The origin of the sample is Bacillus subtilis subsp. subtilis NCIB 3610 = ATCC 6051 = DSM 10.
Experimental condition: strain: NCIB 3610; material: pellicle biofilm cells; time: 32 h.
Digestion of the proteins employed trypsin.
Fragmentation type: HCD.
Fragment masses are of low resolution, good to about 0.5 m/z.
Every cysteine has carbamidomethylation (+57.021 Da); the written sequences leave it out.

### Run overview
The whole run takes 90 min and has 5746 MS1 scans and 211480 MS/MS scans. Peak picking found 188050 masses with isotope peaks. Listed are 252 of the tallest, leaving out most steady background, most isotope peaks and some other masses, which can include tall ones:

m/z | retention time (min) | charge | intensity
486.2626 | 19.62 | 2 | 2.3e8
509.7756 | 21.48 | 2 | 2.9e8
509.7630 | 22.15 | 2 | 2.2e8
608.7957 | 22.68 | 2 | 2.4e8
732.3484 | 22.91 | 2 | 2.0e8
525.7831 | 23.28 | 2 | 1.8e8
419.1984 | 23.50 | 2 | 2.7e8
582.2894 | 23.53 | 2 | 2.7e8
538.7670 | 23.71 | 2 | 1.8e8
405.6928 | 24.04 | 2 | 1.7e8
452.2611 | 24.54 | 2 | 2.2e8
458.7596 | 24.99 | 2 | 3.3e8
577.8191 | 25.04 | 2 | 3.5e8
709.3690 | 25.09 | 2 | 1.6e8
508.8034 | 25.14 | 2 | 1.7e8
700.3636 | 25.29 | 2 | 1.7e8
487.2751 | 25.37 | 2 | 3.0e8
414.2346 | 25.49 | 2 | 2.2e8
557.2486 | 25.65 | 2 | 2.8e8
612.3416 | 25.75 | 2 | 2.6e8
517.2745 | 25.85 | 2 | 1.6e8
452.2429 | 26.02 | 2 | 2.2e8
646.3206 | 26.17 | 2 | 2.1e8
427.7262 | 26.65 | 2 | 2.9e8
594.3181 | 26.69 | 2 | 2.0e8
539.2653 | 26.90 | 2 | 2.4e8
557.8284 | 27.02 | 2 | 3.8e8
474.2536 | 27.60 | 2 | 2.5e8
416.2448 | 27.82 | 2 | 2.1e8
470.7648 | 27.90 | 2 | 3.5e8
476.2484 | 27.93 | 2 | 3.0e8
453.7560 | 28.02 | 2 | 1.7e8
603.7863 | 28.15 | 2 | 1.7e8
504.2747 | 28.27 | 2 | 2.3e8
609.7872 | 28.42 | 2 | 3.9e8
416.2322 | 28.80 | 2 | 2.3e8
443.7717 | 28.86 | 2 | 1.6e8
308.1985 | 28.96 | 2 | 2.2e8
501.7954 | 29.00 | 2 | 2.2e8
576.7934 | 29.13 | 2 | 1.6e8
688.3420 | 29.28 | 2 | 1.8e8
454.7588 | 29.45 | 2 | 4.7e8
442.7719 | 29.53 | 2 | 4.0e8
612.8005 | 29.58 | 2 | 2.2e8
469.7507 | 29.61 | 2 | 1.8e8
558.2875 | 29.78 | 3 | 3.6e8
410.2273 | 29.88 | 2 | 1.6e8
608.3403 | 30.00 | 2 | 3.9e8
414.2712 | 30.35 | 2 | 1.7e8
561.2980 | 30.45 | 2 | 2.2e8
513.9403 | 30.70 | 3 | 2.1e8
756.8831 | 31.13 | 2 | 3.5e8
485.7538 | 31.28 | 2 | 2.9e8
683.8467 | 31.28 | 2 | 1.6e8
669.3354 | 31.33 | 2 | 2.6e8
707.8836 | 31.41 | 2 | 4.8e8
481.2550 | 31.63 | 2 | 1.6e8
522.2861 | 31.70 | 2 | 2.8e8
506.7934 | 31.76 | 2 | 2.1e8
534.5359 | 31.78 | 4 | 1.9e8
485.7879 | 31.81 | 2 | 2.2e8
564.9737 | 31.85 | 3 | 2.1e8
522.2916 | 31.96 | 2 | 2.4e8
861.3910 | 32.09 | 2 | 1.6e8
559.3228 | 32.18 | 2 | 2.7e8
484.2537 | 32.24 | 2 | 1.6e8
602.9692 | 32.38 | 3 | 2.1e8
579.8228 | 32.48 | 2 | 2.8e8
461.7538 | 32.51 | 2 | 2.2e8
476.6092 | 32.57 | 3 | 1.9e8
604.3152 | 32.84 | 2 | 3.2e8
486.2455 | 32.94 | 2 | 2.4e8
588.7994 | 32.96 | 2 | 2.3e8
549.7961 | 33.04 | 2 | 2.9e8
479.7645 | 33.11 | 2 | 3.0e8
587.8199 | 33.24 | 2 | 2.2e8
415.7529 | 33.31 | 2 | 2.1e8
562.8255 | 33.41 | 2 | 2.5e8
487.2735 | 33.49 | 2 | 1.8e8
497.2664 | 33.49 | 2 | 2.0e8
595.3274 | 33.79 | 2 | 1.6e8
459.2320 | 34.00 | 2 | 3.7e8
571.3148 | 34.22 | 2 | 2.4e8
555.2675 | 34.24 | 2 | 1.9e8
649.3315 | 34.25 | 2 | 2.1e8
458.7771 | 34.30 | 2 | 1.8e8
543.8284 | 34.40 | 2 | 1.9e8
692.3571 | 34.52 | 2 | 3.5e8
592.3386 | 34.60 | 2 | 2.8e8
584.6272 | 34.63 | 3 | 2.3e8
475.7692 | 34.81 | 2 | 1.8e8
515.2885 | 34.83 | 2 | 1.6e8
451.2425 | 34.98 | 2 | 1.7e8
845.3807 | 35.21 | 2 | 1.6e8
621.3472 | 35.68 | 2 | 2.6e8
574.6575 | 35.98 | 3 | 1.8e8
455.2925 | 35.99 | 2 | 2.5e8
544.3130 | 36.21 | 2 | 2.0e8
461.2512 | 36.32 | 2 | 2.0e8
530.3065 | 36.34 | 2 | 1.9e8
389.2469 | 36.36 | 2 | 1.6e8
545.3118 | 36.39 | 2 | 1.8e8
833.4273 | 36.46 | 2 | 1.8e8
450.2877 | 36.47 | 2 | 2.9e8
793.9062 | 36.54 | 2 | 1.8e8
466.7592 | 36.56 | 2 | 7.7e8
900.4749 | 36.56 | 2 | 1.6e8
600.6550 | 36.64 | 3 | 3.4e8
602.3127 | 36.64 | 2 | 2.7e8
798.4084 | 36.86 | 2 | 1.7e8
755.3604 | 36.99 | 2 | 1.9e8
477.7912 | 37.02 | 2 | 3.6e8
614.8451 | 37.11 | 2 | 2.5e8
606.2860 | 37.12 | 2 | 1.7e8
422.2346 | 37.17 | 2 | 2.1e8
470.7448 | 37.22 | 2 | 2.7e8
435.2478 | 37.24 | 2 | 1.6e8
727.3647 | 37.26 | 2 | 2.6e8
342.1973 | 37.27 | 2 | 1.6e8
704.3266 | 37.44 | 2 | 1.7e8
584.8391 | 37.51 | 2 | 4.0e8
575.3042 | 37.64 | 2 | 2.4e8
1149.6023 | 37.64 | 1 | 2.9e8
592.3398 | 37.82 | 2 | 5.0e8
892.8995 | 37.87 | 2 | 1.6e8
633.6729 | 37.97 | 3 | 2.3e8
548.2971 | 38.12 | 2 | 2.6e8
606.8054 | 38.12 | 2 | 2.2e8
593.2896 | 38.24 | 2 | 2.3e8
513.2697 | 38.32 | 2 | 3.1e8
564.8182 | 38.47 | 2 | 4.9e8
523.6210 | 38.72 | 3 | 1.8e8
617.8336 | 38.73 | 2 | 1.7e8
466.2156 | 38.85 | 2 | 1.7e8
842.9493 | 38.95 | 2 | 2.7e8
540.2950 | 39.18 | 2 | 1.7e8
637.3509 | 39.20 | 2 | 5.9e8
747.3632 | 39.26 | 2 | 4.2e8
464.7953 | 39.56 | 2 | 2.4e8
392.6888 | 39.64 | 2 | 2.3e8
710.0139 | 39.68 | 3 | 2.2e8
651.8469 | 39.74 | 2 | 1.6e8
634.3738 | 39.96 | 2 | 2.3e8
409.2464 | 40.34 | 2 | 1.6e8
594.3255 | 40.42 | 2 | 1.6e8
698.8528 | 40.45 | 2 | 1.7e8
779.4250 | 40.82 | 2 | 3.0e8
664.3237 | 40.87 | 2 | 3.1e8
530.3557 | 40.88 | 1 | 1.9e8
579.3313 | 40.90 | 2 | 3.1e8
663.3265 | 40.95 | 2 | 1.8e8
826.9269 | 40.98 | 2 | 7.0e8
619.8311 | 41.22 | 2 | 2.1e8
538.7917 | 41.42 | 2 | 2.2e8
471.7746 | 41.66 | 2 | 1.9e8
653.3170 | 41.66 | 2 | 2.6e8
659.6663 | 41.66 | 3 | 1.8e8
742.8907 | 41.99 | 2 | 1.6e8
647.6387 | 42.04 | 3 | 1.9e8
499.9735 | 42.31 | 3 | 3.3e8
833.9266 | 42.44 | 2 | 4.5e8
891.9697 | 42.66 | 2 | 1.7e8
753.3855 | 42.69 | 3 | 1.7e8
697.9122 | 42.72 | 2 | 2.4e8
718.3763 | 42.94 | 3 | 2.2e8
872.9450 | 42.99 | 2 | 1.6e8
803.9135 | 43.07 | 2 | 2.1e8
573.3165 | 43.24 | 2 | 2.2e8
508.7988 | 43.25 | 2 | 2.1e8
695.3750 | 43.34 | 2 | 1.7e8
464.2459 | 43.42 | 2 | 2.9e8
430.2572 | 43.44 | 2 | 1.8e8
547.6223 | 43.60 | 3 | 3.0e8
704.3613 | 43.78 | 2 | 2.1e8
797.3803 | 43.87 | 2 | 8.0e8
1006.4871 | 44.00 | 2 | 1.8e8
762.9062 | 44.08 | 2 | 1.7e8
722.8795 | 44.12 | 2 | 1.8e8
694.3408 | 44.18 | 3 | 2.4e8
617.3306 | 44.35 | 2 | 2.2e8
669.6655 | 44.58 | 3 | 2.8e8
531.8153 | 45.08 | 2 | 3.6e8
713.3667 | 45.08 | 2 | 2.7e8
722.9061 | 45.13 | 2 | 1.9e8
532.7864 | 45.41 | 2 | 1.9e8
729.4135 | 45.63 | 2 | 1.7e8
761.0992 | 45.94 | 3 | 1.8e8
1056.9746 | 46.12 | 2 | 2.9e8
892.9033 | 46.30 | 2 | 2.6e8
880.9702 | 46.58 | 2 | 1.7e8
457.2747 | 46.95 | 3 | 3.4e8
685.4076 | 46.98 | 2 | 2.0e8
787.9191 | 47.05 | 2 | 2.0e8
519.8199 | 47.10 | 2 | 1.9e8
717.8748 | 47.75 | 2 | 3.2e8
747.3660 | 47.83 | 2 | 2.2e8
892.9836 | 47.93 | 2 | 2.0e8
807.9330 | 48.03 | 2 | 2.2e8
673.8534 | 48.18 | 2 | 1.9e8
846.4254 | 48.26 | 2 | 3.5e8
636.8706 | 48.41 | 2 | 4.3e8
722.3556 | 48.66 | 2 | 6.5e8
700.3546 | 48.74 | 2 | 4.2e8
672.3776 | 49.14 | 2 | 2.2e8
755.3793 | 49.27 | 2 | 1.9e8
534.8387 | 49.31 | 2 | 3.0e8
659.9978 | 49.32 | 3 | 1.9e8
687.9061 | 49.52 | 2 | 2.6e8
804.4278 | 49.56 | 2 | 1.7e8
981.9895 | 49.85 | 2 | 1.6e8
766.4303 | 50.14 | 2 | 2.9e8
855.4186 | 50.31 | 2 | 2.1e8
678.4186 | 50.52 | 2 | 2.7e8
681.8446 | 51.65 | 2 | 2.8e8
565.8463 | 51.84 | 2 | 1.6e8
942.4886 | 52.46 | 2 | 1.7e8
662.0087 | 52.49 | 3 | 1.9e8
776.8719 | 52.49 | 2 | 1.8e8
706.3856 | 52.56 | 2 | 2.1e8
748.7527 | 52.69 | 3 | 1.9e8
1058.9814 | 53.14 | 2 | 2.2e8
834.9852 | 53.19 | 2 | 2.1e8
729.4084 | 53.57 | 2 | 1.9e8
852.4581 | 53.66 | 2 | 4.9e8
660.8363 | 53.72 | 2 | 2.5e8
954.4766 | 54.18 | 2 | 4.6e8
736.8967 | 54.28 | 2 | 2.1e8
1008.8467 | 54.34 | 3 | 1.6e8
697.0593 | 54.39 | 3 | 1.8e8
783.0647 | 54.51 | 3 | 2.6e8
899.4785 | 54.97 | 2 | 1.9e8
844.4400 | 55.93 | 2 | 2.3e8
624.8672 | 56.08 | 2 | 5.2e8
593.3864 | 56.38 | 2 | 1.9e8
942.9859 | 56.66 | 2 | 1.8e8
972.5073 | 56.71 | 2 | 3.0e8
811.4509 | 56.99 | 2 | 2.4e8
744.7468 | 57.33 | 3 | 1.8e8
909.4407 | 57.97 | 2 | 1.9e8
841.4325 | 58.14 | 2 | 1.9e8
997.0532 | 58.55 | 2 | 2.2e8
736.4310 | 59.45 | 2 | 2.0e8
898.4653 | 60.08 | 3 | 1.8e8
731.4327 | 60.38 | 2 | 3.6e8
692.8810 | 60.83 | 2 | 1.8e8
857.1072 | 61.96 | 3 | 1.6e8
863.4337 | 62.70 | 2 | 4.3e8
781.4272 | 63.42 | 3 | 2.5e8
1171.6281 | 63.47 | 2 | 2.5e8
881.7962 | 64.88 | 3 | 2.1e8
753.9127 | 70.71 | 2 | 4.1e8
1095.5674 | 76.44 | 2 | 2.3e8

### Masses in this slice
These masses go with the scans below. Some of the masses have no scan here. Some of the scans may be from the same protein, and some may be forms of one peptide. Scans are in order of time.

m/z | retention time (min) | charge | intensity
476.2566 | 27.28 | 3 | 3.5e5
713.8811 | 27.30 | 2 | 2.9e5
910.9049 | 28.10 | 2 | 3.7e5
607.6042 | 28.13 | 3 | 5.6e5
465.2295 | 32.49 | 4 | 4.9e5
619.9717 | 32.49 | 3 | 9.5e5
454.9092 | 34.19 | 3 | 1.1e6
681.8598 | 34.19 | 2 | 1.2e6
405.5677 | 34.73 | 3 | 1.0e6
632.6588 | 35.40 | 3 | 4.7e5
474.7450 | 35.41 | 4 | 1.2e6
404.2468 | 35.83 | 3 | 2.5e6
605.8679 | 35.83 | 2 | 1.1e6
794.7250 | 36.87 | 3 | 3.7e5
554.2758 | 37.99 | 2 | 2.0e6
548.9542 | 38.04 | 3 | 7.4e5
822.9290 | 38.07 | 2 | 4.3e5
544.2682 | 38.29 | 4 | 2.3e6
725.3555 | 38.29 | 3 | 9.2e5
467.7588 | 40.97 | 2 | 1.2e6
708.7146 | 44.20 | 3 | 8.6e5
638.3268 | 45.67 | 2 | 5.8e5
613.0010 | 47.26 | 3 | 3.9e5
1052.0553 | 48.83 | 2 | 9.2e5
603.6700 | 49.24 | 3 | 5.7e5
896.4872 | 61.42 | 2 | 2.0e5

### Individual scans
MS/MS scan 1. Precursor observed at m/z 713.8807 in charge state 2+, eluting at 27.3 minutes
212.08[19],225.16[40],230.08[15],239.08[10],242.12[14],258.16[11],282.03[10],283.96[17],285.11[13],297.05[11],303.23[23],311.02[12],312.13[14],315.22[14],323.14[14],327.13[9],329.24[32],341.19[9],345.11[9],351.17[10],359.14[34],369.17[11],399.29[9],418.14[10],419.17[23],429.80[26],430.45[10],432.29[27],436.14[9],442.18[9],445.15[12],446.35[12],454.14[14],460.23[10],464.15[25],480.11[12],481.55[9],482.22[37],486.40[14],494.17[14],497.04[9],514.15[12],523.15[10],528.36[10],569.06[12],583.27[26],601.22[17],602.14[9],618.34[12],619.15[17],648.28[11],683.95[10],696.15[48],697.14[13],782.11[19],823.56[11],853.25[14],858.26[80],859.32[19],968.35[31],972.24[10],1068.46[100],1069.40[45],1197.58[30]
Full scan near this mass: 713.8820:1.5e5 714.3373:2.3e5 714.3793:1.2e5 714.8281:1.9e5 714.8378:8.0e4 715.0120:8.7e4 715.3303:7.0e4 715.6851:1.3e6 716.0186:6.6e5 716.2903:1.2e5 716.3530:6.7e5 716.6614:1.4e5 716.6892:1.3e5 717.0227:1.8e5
Ranked matches:
* KTEPLPLTDEQR (high)
Source protein: Replication restart protein PriA (priA, P94461)
Marked peaks:
1068.46  y9
858.26  y7
1069.40  y9+i
359.14  b3
1197.58  y10
432.29  y3
429.80  y7²⁺
303.23  y2
212.08  b2-H2O
859.32  y7+i
230.08  b2
486.40  y8²⁺
648.28  y5
341.19  b3-H2O

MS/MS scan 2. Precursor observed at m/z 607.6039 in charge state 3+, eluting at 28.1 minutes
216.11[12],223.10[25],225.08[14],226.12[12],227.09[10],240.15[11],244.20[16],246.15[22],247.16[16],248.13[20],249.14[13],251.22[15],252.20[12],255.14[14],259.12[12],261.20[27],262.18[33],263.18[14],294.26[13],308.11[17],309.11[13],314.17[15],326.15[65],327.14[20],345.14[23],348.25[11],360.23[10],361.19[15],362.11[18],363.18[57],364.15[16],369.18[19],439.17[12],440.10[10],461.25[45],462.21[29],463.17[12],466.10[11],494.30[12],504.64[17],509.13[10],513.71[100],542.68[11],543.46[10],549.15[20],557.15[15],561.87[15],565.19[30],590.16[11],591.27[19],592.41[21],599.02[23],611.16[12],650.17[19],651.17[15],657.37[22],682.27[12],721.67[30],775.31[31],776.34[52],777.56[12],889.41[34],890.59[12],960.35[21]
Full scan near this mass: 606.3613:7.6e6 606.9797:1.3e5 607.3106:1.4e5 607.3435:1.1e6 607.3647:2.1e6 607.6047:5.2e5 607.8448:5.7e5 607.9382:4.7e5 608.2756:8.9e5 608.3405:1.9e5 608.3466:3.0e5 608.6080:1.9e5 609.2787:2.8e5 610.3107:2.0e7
Ranked matches:
* ESYEEVYRDPYQDK (high)
Source protein: Replication restart protein PriA (priA, P94461)
Marked peaks:
326.15  y5²⁺
461.25  y7²⁺
262.18  y2
721.67  y11²⁺
592.41  y9²⁺
650.17  y5
542.68  y8²⁺
509.13  b4

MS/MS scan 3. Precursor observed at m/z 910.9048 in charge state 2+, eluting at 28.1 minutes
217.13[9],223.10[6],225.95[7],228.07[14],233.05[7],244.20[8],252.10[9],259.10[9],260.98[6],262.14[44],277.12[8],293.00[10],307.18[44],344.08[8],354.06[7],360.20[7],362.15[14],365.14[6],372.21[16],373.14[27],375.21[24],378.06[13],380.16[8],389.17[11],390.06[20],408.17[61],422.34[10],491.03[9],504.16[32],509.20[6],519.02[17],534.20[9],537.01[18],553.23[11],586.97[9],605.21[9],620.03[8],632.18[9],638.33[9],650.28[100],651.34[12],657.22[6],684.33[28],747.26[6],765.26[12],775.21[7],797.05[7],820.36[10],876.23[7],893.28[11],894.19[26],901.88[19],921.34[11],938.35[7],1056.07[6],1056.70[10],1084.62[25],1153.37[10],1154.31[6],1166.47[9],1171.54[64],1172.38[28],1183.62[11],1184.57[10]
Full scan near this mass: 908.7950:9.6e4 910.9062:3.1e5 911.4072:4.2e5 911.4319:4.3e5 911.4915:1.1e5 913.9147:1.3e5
The same neutral mass as scan 2, at another charge and at about the same time. Recurring here: that scan's b4, y2 and y5.
Ranked matches:
* ESYEEVYRDPYQDK (high)
Source protein: Replication restart protein PriA (priA, P94461)
Marked peaks:
650.28  y5
1171.54  b9
262.14  y2
1172.38  b9+i
373.14  y3-NH3
1084.62  y8
390.06  y3
901.88  p-H2O²⁺
372.21  y3-H2O
362.15  b3-H2O
651.34  y5+i
765.26  y6
553.23  y4
1183.62  y9
921.34  y7
1184.57  y9+i
1153.37  b9-H2O
638.33  b5
1166.47  y9-NH3
217.13  b2
491.03  b4-H2O
380.16  b3
244.20  y2-H2O
509.20  b4
747.26  y6-H2O

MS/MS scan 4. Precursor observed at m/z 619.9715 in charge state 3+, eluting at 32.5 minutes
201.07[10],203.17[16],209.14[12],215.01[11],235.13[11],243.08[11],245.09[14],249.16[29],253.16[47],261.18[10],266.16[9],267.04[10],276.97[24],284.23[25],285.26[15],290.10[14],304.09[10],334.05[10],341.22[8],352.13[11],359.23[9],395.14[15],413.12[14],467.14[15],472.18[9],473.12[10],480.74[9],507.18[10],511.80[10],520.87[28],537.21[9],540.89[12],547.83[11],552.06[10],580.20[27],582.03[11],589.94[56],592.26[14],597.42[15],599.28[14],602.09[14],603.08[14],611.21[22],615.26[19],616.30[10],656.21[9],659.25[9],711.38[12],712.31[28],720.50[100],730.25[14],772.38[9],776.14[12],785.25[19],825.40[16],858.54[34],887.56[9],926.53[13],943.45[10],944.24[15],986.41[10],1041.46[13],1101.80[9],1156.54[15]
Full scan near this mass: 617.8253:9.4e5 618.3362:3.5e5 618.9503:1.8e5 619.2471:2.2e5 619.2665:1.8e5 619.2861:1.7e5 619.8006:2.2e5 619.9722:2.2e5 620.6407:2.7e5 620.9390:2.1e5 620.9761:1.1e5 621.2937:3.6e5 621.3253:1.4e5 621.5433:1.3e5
Ranked matches:
* AAFEPIRETLDSDEHK (high)
Source protein: Replication restart protein PriA (priA, P94461)
Marked peaks:
720.50  y12²⁺
858.54  y14²⁺
284.23  y2
611.21  b6-H2O
615.26  y5 or y10²⁺
785.25  b7 or y13²⁺
944.24  y8
395.14  y3-H2O
730.25  y6
413.12  y3
290.10  b3
537.21  y9²⁺
266.16  y2-H2O
480.74  y12³⁺

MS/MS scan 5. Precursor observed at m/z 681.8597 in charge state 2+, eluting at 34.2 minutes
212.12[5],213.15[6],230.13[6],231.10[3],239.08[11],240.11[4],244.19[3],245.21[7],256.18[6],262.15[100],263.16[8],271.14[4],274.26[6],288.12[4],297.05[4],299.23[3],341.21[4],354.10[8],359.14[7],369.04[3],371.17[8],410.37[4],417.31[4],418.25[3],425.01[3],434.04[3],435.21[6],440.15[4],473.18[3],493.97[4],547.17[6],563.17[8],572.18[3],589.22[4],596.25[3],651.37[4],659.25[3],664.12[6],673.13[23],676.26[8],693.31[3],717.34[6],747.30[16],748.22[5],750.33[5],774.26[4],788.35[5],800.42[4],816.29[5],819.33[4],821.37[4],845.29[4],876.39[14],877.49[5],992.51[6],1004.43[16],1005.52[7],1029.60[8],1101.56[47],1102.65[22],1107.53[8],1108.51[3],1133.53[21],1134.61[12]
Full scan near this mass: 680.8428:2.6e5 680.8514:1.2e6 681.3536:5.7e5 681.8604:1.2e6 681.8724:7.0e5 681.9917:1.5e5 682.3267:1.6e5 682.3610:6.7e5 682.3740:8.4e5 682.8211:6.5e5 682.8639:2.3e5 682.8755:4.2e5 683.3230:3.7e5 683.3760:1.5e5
Ranked matches:
* VRDFAQVLGDSR (high)
Source protein: Holliday junction branch migration complex subunit RuvB (ruvB, O32055)
Marked peaks:
262.15  y2
1101.56  b10
673.13  p-H2O²⁺
1102.65  b10+i
239.08  b2-NH3
371.17  b3
354.10  b3-NH3
1107.53  y10
245.21  y2-NH3
717.34  b6
992.51  y9
256.18  b2
589.22  b5
1108.51  y10+i
572.18  b5-NH3
244.19  y2-H2O

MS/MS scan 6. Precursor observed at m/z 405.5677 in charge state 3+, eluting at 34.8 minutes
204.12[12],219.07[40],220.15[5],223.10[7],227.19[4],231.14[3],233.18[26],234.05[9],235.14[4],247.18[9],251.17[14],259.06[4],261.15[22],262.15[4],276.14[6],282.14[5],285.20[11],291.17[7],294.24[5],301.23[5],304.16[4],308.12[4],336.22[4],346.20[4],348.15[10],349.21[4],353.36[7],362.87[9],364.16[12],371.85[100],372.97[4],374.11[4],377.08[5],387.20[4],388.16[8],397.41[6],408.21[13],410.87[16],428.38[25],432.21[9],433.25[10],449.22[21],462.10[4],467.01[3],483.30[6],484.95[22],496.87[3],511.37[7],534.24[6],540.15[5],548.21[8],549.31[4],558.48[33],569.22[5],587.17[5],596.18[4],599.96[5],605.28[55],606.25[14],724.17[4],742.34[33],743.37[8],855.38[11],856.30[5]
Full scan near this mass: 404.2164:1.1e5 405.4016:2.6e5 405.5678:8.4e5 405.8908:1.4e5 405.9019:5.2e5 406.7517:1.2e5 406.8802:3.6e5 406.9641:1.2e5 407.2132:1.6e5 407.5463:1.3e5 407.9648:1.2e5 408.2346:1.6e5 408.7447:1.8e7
Ranked matches:
* VFLLHGVTGSGK (high)
Source protein: Replication restart protein PriA (priA, P94461)
Marked peaks:
371.85  y8²⁺
605.28  y7
219.07  a2
742.34  y8
558.48  y11²⁺
428.38  y9²⁺
484.95  y10²⁺
449.22  y5
606.25  y7+i
204.12  y2
855.38  y9
348.15  y4
362.87  y8-H2O²⁺
247.18  b2
432.21  y5-NH3
548.21  y6
743.37  y8+i
291.17  y3
856.30  y9+i

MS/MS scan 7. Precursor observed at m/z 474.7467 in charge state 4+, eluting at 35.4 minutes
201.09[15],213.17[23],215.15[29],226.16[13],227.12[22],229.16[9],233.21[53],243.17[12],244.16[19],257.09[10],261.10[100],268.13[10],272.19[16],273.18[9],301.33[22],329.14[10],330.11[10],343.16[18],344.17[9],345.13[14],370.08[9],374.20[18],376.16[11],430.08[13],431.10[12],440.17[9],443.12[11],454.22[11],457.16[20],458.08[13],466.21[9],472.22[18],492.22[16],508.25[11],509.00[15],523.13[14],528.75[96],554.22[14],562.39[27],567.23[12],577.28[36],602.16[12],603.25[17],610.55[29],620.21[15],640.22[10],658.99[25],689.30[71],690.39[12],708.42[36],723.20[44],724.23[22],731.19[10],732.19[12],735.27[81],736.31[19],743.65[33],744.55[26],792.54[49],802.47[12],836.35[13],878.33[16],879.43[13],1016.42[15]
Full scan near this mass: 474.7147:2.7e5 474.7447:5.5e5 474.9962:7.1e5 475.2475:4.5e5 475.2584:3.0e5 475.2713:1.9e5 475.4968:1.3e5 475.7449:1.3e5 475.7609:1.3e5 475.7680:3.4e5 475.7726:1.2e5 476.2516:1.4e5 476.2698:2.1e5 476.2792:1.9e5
Ranked matches:
* IVTPAVYHHFQMEAPR (high)
Source protein: Holliday junction branch migration complex subunit RuvB (ruvB, O32055)
Marked peaks:
743.65  y12²⁺
213.17  b2
472.22  y4
343.16  y3
603.25  y5
878.33  y7
272.19  y2
508.25  y8²⁺
454.22  y4-H2O or a5
731.19  y6

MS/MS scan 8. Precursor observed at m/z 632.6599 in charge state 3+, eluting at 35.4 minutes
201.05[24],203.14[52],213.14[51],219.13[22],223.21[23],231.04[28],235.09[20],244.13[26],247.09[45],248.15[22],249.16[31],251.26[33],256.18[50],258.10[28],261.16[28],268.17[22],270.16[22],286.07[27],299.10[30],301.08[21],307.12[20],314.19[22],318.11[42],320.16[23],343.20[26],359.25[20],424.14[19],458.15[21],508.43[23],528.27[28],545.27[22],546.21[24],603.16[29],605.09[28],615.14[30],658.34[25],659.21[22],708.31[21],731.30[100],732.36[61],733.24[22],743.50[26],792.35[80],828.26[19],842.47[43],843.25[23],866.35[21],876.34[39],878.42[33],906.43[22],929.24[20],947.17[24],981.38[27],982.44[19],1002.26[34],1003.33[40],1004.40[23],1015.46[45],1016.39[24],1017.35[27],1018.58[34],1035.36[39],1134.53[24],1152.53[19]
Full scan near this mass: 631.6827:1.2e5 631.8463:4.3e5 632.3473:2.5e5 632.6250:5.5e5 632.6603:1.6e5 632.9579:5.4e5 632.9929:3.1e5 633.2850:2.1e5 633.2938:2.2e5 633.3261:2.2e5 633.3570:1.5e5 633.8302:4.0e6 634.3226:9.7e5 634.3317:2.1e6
The same neutral mass as scan 7, at another charge and at about the same time. Recurring here: scan 7's b2, y3, y5, y6, y7, y8²⁺ and y12²⁺.
Ranked matches:
* IVTPAVYHHFQMEAPR (high)
Source protein: Holliday junction branch migration complex subunit RuvB (ruvB, O32055)
Marked peaks:
731.30  y6
792.35  y13²⁺
732.36  y6+i
213.14  b2
1015.46  y8
842.47  y14²⁺
1018.58  b9
878.42  y7
603.16  y5
743.50  y12²⁺
343.20  y3
658.34  y10²⁺
1134.53  y9-H2O
1016.39  y8+i
508.43  y8²⁺
314.19  b3
708.31  y11²⁺
1152.53  y9

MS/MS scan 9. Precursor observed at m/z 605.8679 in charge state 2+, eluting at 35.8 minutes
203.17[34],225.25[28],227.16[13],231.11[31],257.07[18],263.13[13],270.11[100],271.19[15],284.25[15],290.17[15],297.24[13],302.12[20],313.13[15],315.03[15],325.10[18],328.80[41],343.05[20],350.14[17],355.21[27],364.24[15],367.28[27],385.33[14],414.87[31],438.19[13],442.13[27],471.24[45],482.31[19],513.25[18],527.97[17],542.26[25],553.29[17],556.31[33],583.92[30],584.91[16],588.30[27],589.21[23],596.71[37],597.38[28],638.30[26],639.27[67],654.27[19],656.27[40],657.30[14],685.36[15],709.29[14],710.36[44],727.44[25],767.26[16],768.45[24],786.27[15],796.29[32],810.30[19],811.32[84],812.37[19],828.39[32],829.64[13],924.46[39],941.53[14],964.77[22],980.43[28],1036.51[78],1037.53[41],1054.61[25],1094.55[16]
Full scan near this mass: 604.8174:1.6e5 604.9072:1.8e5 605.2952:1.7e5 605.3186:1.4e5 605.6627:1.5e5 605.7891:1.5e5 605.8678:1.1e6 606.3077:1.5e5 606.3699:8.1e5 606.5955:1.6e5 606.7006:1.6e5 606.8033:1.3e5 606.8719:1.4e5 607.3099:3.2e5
Ranked matches:
* VGLLTAPLRDR (high)
Source protein: Holliday junction branch migration complex subunit RuvB (ruvB, O32055)
Marked peaks:
270.11  b3
1036.51  b10
471.24  y8²⁺
328.80  y5²⁺
1037.53  b10+i
656.27  y5
596.71  p-H2O²⁺
556.31  y10²⁺
828.39  y7
414.87  y7²⁺
638.30  y5-H2O
542.26  y4-NH3
727.44  y6
1054.61  y9
527.97  y9²⁺
1094.55  y10-NH3
290.17  y2
364.24  y6²⁺
941.53  y8
657.30  y5+i
709.29  y6-H2O

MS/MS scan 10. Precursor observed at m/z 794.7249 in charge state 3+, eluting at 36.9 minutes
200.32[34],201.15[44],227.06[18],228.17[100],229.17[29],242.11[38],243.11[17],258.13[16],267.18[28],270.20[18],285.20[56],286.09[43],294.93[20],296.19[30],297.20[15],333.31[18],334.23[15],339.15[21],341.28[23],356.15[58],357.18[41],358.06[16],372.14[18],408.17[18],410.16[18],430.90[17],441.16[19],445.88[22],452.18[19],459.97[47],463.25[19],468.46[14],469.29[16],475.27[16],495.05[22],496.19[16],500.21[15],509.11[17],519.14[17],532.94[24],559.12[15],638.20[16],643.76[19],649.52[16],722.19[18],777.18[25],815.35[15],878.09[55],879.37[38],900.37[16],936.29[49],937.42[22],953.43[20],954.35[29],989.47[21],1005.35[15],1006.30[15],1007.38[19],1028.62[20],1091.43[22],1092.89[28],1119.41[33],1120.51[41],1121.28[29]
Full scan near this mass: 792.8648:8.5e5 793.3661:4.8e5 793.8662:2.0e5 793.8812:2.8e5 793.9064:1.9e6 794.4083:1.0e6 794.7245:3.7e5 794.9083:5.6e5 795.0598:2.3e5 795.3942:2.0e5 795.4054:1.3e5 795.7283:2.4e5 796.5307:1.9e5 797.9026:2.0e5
Ranked matches:
* AEHHSCPVVLGSATPTLESYAR (medium)
Source protein: Replication restart protein PriA (priA, P94461), if the peptide is right
Marked peaks:
228.17  y2-H2O
936.29  y8
459.97  b8²⁺
201.15  b2
879.37  b17²⁺
954.35  y18²⁺
937.42  y8+i
1091.43  y20²⁺ or y10-NH3
989.47  a9
722.19  b6
410.16  b7²⁺
900.37  b8-H2O
475.27  b4
638.20  b12²⁺

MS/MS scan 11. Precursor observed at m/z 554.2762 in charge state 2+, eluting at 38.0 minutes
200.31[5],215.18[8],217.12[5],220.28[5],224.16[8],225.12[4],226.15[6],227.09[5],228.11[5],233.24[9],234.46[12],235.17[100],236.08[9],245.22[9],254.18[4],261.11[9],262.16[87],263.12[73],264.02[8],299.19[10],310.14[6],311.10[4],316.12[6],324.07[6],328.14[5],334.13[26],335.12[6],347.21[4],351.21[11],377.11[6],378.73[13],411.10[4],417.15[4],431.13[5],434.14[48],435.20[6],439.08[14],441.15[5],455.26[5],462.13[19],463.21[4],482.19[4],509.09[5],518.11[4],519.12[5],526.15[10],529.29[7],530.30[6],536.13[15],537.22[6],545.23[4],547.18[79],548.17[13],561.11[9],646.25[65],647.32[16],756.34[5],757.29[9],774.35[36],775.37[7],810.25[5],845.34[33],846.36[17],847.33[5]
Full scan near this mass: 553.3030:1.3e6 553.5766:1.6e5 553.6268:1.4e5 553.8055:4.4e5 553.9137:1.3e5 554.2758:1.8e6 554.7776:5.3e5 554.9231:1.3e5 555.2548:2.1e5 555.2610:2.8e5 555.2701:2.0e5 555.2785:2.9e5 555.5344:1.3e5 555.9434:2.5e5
Against scan 5, the neutral mass is about 255.17 Da lighter. Recurring here: that scan's y2. Moved by the same mass: scan 5's b5 to 334.13 (b3 here), b6 to 462.13 (b4 here), b10 to 846.36 (b8 here).
Ranked matches:
* DFAQVLGDSR (high)
Source protein: Holliday junction branch migration complex subunit RuvB (ruvB, O32055)
Marked peaks:
235.17  a2
262.16  y2
547.18  y5
646.25  y6
434.14  y4
774.35  y7
845.34  y8
334.13  b3
462.13  b4
846.36  b8
647.32  y6+i
378.73  y7-H2O²⁺
548.17  y5+i
561.11  b5
757.29  y7-NH3
529.29  y5-H2O
775.37  y7+i
435.20  y4+i
316.12  b3-H2O
377.11  y3
847.33  b8+i
756.34  y7-H2O
545.23  p-H2O²⁺
417.15  y4-NH3
463.21  b4+i

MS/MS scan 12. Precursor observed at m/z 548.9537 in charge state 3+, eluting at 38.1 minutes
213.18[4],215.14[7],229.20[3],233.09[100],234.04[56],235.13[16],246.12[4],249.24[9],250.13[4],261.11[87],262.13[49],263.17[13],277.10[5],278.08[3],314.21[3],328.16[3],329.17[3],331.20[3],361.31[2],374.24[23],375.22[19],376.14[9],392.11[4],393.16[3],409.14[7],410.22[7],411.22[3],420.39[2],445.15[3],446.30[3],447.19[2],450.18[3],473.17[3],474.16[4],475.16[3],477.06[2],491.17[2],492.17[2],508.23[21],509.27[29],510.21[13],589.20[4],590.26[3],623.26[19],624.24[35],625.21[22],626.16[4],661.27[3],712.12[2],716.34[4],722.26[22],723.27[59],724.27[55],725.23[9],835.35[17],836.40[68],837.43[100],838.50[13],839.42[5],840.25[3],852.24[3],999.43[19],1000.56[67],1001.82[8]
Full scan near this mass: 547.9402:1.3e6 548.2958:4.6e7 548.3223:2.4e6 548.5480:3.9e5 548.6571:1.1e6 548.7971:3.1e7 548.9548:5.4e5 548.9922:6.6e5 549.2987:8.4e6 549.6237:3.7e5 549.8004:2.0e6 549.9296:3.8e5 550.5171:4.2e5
Ranked matches:
* TLLYSDIPDHETLK (fairly high)
Source protein: Replication restart protein PriA (priA, P94461)
Marked peaks:
215.14  b2
328.16  b3
420.39  y7²⁺
491.17  b4
361.31  y3

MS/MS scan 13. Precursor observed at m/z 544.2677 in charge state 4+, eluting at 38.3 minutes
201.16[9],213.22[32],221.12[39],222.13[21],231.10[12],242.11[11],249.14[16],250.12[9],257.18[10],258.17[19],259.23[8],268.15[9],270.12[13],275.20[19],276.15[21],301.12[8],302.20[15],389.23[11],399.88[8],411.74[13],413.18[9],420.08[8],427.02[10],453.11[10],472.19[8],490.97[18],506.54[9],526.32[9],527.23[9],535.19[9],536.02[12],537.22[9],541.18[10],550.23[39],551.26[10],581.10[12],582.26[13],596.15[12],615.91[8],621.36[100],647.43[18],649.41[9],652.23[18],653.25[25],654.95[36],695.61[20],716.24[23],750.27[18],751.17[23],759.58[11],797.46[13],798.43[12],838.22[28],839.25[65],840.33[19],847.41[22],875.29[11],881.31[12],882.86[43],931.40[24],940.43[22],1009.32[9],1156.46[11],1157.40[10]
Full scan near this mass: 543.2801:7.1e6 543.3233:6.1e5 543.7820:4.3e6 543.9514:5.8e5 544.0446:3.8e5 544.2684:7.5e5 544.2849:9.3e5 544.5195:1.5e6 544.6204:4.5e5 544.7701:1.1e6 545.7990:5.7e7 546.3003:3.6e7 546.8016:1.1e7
Relative to scan 8, this peptide measures about 278.08 Da heavier. Recurring here: that scan's b2. Shifted by that mass, divided by the ion's charge: scan 8's y3 to 621.36 (y5 here), y5 to 881.31 (y7 here), y6 to 1009.32 (y8 here), y7 to 1156.46 (y9 here), y10²⁺ to 797.46 (y12²⁺ here).
Ranked matches:
* IVTPAVYHHFQMEAPRYD (high)
Source protein: Holliday junction branch migration complex subunit RuvB (ruvB, O32055)
Marked peaks:
621.36  y5
882.86  y14²⁺
550.23  y4
654.95  y16³⁺
213.22  b2
750.27  y6
647.43  y10²⁺ or b11²⁺
797.46  y12²⁺
881.31  y7
1156.46  y9
453.11  y3
1157.40  y9+i
551.26  y4+i
1009.32  y8

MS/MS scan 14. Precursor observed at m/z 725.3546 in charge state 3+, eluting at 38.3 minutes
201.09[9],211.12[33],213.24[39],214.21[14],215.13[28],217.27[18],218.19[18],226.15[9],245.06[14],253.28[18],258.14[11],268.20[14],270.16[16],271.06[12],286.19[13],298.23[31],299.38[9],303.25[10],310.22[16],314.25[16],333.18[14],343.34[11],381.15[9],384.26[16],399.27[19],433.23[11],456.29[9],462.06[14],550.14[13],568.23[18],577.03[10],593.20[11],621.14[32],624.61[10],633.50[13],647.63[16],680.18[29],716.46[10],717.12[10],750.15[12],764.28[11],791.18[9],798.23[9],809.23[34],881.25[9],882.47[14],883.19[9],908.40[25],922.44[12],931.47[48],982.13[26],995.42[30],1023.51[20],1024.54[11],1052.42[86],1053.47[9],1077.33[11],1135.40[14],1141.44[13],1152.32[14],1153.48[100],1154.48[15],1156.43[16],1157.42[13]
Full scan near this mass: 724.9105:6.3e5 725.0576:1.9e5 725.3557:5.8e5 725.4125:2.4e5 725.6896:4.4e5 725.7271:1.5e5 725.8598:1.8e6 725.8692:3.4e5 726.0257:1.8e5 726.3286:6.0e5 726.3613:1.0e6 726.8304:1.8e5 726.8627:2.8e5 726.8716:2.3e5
The same neutral mass as scan 13, at another charge and at about the same time. Shared peaks include scan 13's b2, y4, y5, y6, y7, y9 and y14²⁺.
Ranked matches:
* IVTPAVYHHFQMEAPRYD (fairly high)
Source protein: Holliday junction branch migration complex subunit RuvB (ruvB, O32055)
Marked peaks:
213.24  b2
621.14  y5
314.25  b3
647.63  b11²⁺ or y10²⁺
1156.43  y9
882.47  y14²⁺
286.19  a3
550.14  y4
1157.42  y9+i
750.15  y6
881.25  y7

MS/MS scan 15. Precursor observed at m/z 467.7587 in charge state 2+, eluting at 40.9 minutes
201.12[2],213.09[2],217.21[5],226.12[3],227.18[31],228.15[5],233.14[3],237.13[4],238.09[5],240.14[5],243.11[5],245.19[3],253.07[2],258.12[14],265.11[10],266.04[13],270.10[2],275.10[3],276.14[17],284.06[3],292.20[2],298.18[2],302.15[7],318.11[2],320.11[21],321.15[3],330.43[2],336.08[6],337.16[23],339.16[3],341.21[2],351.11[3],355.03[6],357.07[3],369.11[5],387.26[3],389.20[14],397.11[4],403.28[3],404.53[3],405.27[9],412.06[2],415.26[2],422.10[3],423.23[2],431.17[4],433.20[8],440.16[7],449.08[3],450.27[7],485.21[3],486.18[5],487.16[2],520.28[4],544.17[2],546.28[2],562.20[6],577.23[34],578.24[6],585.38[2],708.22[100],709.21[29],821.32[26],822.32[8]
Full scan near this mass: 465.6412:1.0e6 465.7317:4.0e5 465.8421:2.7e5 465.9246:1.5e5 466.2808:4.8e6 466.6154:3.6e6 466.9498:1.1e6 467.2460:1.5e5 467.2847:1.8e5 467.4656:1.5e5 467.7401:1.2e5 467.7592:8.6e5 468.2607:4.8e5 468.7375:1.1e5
Ranked matches:
* LLMGMIEK (high)
Source protein: Holliday junction branch migration complex subunit RuvB (ruvB, O32055)
Marked peaks:
708.22  y6
577.23  y5
227.18  b2
709.21  y6+i
821.32  y7
276.14  y2
258.12  y2-H2O
389.20  y3
822.32  y7+i
578.24  y5+i
520.28  y4
397.11  b4-H2O
546.28  b5
415.26  b4

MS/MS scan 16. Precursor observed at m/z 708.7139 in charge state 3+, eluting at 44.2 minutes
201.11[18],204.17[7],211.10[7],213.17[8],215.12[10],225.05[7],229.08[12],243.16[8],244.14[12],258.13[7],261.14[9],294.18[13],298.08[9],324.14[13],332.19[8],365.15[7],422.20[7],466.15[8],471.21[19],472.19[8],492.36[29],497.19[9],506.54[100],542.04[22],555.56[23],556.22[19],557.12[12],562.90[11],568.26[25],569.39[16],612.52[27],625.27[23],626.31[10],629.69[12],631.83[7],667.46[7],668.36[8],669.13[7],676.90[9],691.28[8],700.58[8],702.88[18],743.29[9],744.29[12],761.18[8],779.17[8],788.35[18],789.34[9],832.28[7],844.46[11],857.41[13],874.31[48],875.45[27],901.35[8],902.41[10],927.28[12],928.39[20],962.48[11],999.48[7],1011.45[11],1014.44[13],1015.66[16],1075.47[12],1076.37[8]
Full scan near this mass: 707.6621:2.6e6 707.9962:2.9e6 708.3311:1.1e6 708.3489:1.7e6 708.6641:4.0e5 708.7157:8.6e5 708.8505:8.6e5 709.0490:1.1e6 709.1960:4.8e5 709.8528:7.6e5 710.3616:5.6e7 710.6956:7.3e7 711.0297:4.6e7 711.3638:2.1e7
Ranked matches:
* MRQETLDHVLLYGPPGLGK (high)
Source protein: Holliday junction branch migration complex subunit RuvB (ruvB, O32055)
Marked peaks:
506.54  b8²⁺
874.31  b7
875.45  b7+i
612.52  b10²⁺
568.26  y6
625.27  y7
471.21  y5
556.22  b9²⁺
788.35  y8
702.88  p-H2O³⁺
1014.44  y10
1011.45  b8
626.31  y7+i
789.34  y8+i
472.19  y5+i
901.35  y9
779.17  b13²⁺
204.17  y2

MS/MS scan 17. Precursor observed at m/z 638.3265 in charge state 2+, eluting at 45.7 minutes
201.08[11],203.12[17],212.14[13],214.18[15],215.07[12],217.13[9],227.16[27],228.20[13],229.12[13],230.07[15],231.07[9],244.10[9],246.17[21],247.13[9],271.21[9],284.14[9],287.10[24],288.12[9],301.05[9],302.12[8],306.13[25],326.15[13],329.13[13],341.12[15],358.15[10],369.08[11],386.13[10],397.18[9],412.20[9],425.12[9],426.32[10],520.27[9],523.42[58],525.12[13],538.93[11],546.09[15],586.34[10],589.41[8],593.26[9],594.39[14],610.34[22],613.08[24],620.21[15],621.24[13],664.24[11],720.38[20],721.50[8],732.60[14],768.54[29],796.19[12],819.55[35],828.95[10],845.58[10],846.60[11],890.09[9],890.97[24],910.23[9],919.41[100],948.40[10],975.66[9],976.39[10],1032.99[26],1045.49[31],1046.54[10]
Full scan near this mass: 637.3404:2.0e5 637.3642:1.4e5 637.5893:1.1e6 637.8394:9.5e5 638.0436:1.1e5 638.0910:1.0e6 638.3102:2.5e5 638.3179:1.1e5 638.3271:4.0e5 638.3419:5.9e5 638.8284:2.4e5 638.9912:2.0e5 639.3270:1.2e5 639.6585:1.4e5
Ranked matches:
* VMPEVSLVDMR (fairly high)
Source protein: Replication restart protein PriA (priA, P94461)
Marked peaks:
523.42  y9²⁺
819.55  y7
1045.49  y9
306.13  y2
720.38  y6
203.12  a2
1046.54  y9+i
948.40  y8
520.27  y4
721.50  y6+i

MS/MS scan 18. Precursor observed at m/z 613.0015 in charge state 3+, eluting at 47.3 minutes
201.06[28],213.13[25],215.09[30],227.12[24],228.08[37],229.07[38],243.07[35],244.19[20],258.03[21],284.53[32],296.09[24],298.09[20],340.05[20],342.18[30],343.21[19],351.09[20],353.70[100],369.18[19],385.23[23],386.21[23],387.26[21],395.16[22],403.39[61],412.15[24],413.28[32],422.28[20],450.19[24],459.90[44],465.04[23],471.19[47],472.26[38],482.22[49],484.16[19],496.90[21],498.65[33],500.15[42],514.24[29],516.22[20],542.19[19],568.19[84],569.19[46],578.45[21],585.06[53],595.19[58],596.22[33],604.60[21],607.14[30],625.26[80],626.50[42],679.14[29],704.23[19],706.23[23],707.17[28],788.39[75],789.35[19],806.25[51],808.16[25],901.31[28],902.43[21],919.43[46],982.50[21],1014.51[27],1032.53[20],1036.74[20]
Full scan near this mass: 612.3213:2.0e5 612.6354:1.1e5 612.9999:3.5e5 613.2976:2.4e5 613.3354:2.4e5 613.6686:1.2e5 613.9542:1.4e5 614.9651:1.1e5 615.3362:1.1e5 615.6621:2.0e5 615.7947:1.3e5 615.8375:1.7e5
Compared with scan 16, the neutral mass is about 287.14 Da lighter. The peaks in common include that scan's y5, y6, y7, y8, y9 and y10.
Ranked matches:
* QETLDHVLLYGPPGLGK (high)
Source protein: Holliday junction branch migration complex subunit RuvB (ruvB, O32055)
Marked peaks:
568.19  y6
625.26  y7
788.39  y8
806.25  b7-NH3
471.19  y5
901.31  y9
707.17  b6-NH3
1014.51  y10
412.15  b7²⁺
706.23  b6-H2O
395.16  y8²⁺
902.43  y9+i
258.03  b2
516.22  b9-H2O²⁺
789.35  y8+i

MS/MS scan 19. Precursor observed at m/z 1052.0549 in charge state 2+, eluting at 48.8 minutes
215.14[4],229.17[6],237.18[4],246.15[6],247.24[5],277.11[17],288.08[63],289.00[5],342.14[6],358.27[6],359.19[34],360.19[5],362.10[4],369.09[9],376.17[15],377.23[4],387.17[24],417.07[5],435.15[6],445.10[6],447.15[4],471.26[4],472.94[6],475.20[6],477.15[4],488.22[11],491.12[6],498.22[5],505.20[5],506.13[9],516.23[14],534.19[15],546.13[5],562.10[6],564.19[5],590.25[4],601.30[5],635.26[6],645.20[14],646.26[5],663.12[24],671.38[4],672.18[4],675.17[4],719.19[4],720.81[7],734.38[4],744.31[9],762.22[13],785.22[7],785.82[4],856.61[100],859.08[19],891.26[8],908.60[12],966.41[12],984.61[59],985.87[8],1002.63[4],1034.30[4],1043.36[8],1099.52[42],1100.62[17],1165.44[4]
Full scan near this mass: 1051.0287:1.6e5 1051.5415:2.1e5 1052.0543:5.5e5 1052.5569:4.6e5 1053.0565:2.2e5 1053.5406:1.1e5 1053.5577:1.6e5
Ranked matches:
* TADVFEVEIDKPSALEIAR (high)
Source protein: Holliday junction branch migration complex subunit RuvB (ruvB, O32055)
Marked peaks:
856.61  y8
288.08  b3
984.61  y9
1099.52  y10
359.19  y3
387.17  b4
663.12  b6
859.08  y15²⁺
1100.62  y10+i
534.19  b5
516.23  b5-H2O
645.20  b6-H2O
762.22  b7
966.41  y17²⁺ or y9-H2O
908.60  y16²⁺
488.22  y4
369.09  b4-H2O
744.31  b7-H2O
506.13  a5
891.26  b8
720.81  y13²⁺
229.17  y2-NH3
246.15  y2
635.26  a6
342.14  y3-NH3
601.30  y5
360.19  y3+i
734.38  a7
671.38  y12²⁺
471.26  y4-NH3

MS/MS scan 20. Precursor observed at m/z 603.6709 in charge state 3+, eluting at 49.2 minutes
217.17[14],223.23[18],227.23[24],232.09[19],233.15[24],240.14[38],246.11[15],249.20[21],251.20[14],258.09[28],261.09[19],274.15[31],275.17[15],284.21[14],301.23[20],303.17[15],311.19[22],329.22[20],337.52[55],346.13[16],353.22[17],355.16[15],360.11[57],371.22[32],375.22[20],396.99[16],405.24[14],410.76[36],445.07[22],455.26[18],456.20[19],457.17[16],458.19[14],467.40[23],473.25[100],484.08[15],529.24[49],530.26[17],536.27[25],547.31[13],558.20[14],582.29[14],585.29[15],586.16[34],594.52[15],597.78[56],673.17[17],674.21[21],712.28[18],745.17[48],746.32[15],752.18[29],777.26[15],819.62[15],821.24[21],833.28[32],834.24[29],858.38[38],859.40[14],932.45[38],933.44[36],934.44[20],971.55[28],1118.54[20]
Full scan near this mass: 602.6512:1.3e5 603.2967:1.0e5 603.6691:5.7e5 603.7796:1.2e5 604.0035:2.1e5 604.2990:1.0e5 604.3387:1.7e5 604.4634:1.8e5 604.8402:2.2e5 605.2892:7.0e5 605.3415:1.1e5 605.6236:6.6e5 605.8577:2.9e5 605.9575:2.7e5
Ranked matches:
* QQAILHFLISEPEGVK (high)
Source protein: Replication restart protein PriA (priA, P94461)
Marked peaks:
597.78  p-H2O³⁺
529.24  y5
745.17  y7
858.38  y8
971.55  y9
536.27  b5-H2O
467.40  b8-H2O²⁺
1118.54  y10
530.26  y5+i
346.13  b6²⁺
303.17  y3
246.11  y2
746.32  y7+i
777.26  y14²⁺
859.40  y8+i

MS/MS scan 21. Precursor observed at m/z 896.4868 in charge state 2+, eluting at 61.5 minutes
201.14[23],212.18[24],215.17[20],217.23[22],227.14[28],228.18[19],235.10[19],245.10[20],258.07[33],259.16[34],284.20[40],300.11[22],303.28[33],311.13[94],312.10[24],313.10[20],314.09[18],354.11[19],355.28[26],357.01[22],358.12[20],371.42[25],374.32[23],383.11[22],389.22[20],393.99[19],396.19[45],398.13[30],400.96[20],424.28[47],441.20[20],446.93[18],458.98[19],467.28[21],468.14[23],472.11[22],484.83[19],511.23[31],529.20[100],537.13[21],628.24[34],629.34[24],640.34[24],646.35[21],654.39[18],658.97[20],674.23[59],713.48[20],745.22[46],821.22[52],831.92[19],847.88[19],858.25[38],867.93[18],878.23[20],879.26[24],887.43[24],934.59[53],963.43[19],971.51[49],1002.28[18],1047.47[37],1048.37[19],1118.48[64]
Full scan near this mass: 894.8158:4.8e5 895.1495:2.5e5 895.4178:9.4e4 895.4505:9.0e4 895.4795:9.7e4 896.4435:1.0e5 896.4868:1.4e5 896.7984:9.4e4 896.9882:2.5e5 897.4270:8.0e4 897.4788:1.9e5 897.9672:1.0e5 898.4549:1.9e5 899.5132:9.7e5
Compared with scan 20, the neutral mass is about 17.03 Da lighter. Recurring here: that scan's y3, y5, y7, y8, y9 and y10.
Ranked matches:
* [Gln->pyro-Glu]-QQAILHFLISEPEGVK (high)
Source protein: Replication restart protein PriA (priA, P94461)
Marked peaks:
529.20  y5
311.13  b3
1118.48  y10
674.23  b6
934.59  b8
821.22  b7
971.51  y9
424.28  b4
745.22  y7
858.25  y8
1047.47  b9
628.24  y11²⁺
303.28  y3
887.43  p-H2O²⁺
212.18  a2
646.35  a6
537.13  b5
1048.37  b9+i

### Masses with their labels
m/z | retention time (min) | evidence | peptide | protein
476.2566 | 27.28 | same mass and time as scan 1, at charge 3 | KTEPLPLTDEQR | priA
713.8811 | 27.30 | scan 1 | KTEPLPLTDEQR | priA
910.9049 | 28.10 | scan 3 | ESYEEVYRDPYQDK | priA
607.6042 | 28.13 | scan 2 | ESYEEVYRDPYQDK | priA
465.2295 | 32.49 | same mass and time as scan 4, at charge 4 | AAFEPIRETLDSDEHK | priA
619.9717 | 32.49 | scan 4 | AAFEPIRETLDSDEHK | priA
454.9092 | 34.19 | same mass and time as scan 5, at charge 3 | VRDFAQVLGDSR | ruvB
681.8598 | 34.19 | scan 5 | VRDFAQVLGDSR | ruvB
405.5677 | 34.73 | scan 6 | VFLLHGVTGSGK | priA
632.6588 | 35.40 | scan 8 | IVTPAVYHHFQMEAPR | ruvB
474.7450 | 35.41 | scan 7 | IVTPAVYHHFQMEAPR | ruvB
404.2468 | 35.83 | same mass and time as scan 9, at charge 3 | VGLLTAPLRDR | ruvB
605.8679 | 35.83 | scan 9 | VGLLTAPLRDR | ruvB
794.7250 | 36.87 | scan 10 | AEHHSCPVVLGSATPTLESYAR (uncertain) | priA, if the peptide is right
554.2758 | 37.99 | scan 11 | DFAQVLGDSR | ruvB
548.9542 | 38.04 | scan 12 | TLLYSDIPDHETLK | priA
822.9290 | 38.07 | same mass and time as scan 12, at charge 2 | TLLYSDIPDHETLK | priA
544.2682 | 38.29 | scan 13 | IVTPAVYHHFQMEAPRYD | ruvB
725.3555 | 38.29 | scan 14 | IVTPAVYHHFQMEAPRYD | ruvB
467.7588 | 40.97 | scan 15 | LLMGMIEK | ruvB
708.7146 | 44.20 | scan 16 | MRQETLDHVLLYGPPGLGK | ruvB
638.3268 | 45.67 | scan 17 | VMPEVSLVDMR | priA
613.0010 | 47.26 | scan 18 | QETLDHVLLYGPPGLGK | ruvB
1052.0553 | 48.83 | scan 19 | TADVFEVEIDKPSALEIAR | ruvB
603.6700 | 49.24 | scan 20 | QQAILHFLISEPEGVK | priA
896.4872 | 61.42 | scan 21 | [Gln->pyro-Glu]-QQAILHFLISEPEGVK | priA

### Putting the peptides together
- Scans 1, 2, 3, 4, 6, 12, 17, 20 and 21: 7 peptides of Replication restart protein PriA (priA, P94461). These scans cover residues 137-150, 202-217, 245-258, 262-301 and 456-466 of its 805 residues. Scan 10 may belong here too.
- Scans 5, 7, 8, 9, 11, 13, 14, 15, 16, 18 and 19: 9 peptides of Holliday junction branch migration complex subunit RuvB (ruvB, O32055). These scans cover residues 48-66, 162-172, 194-212, 228-239, 266-273 and 317-334 of its 334 residues.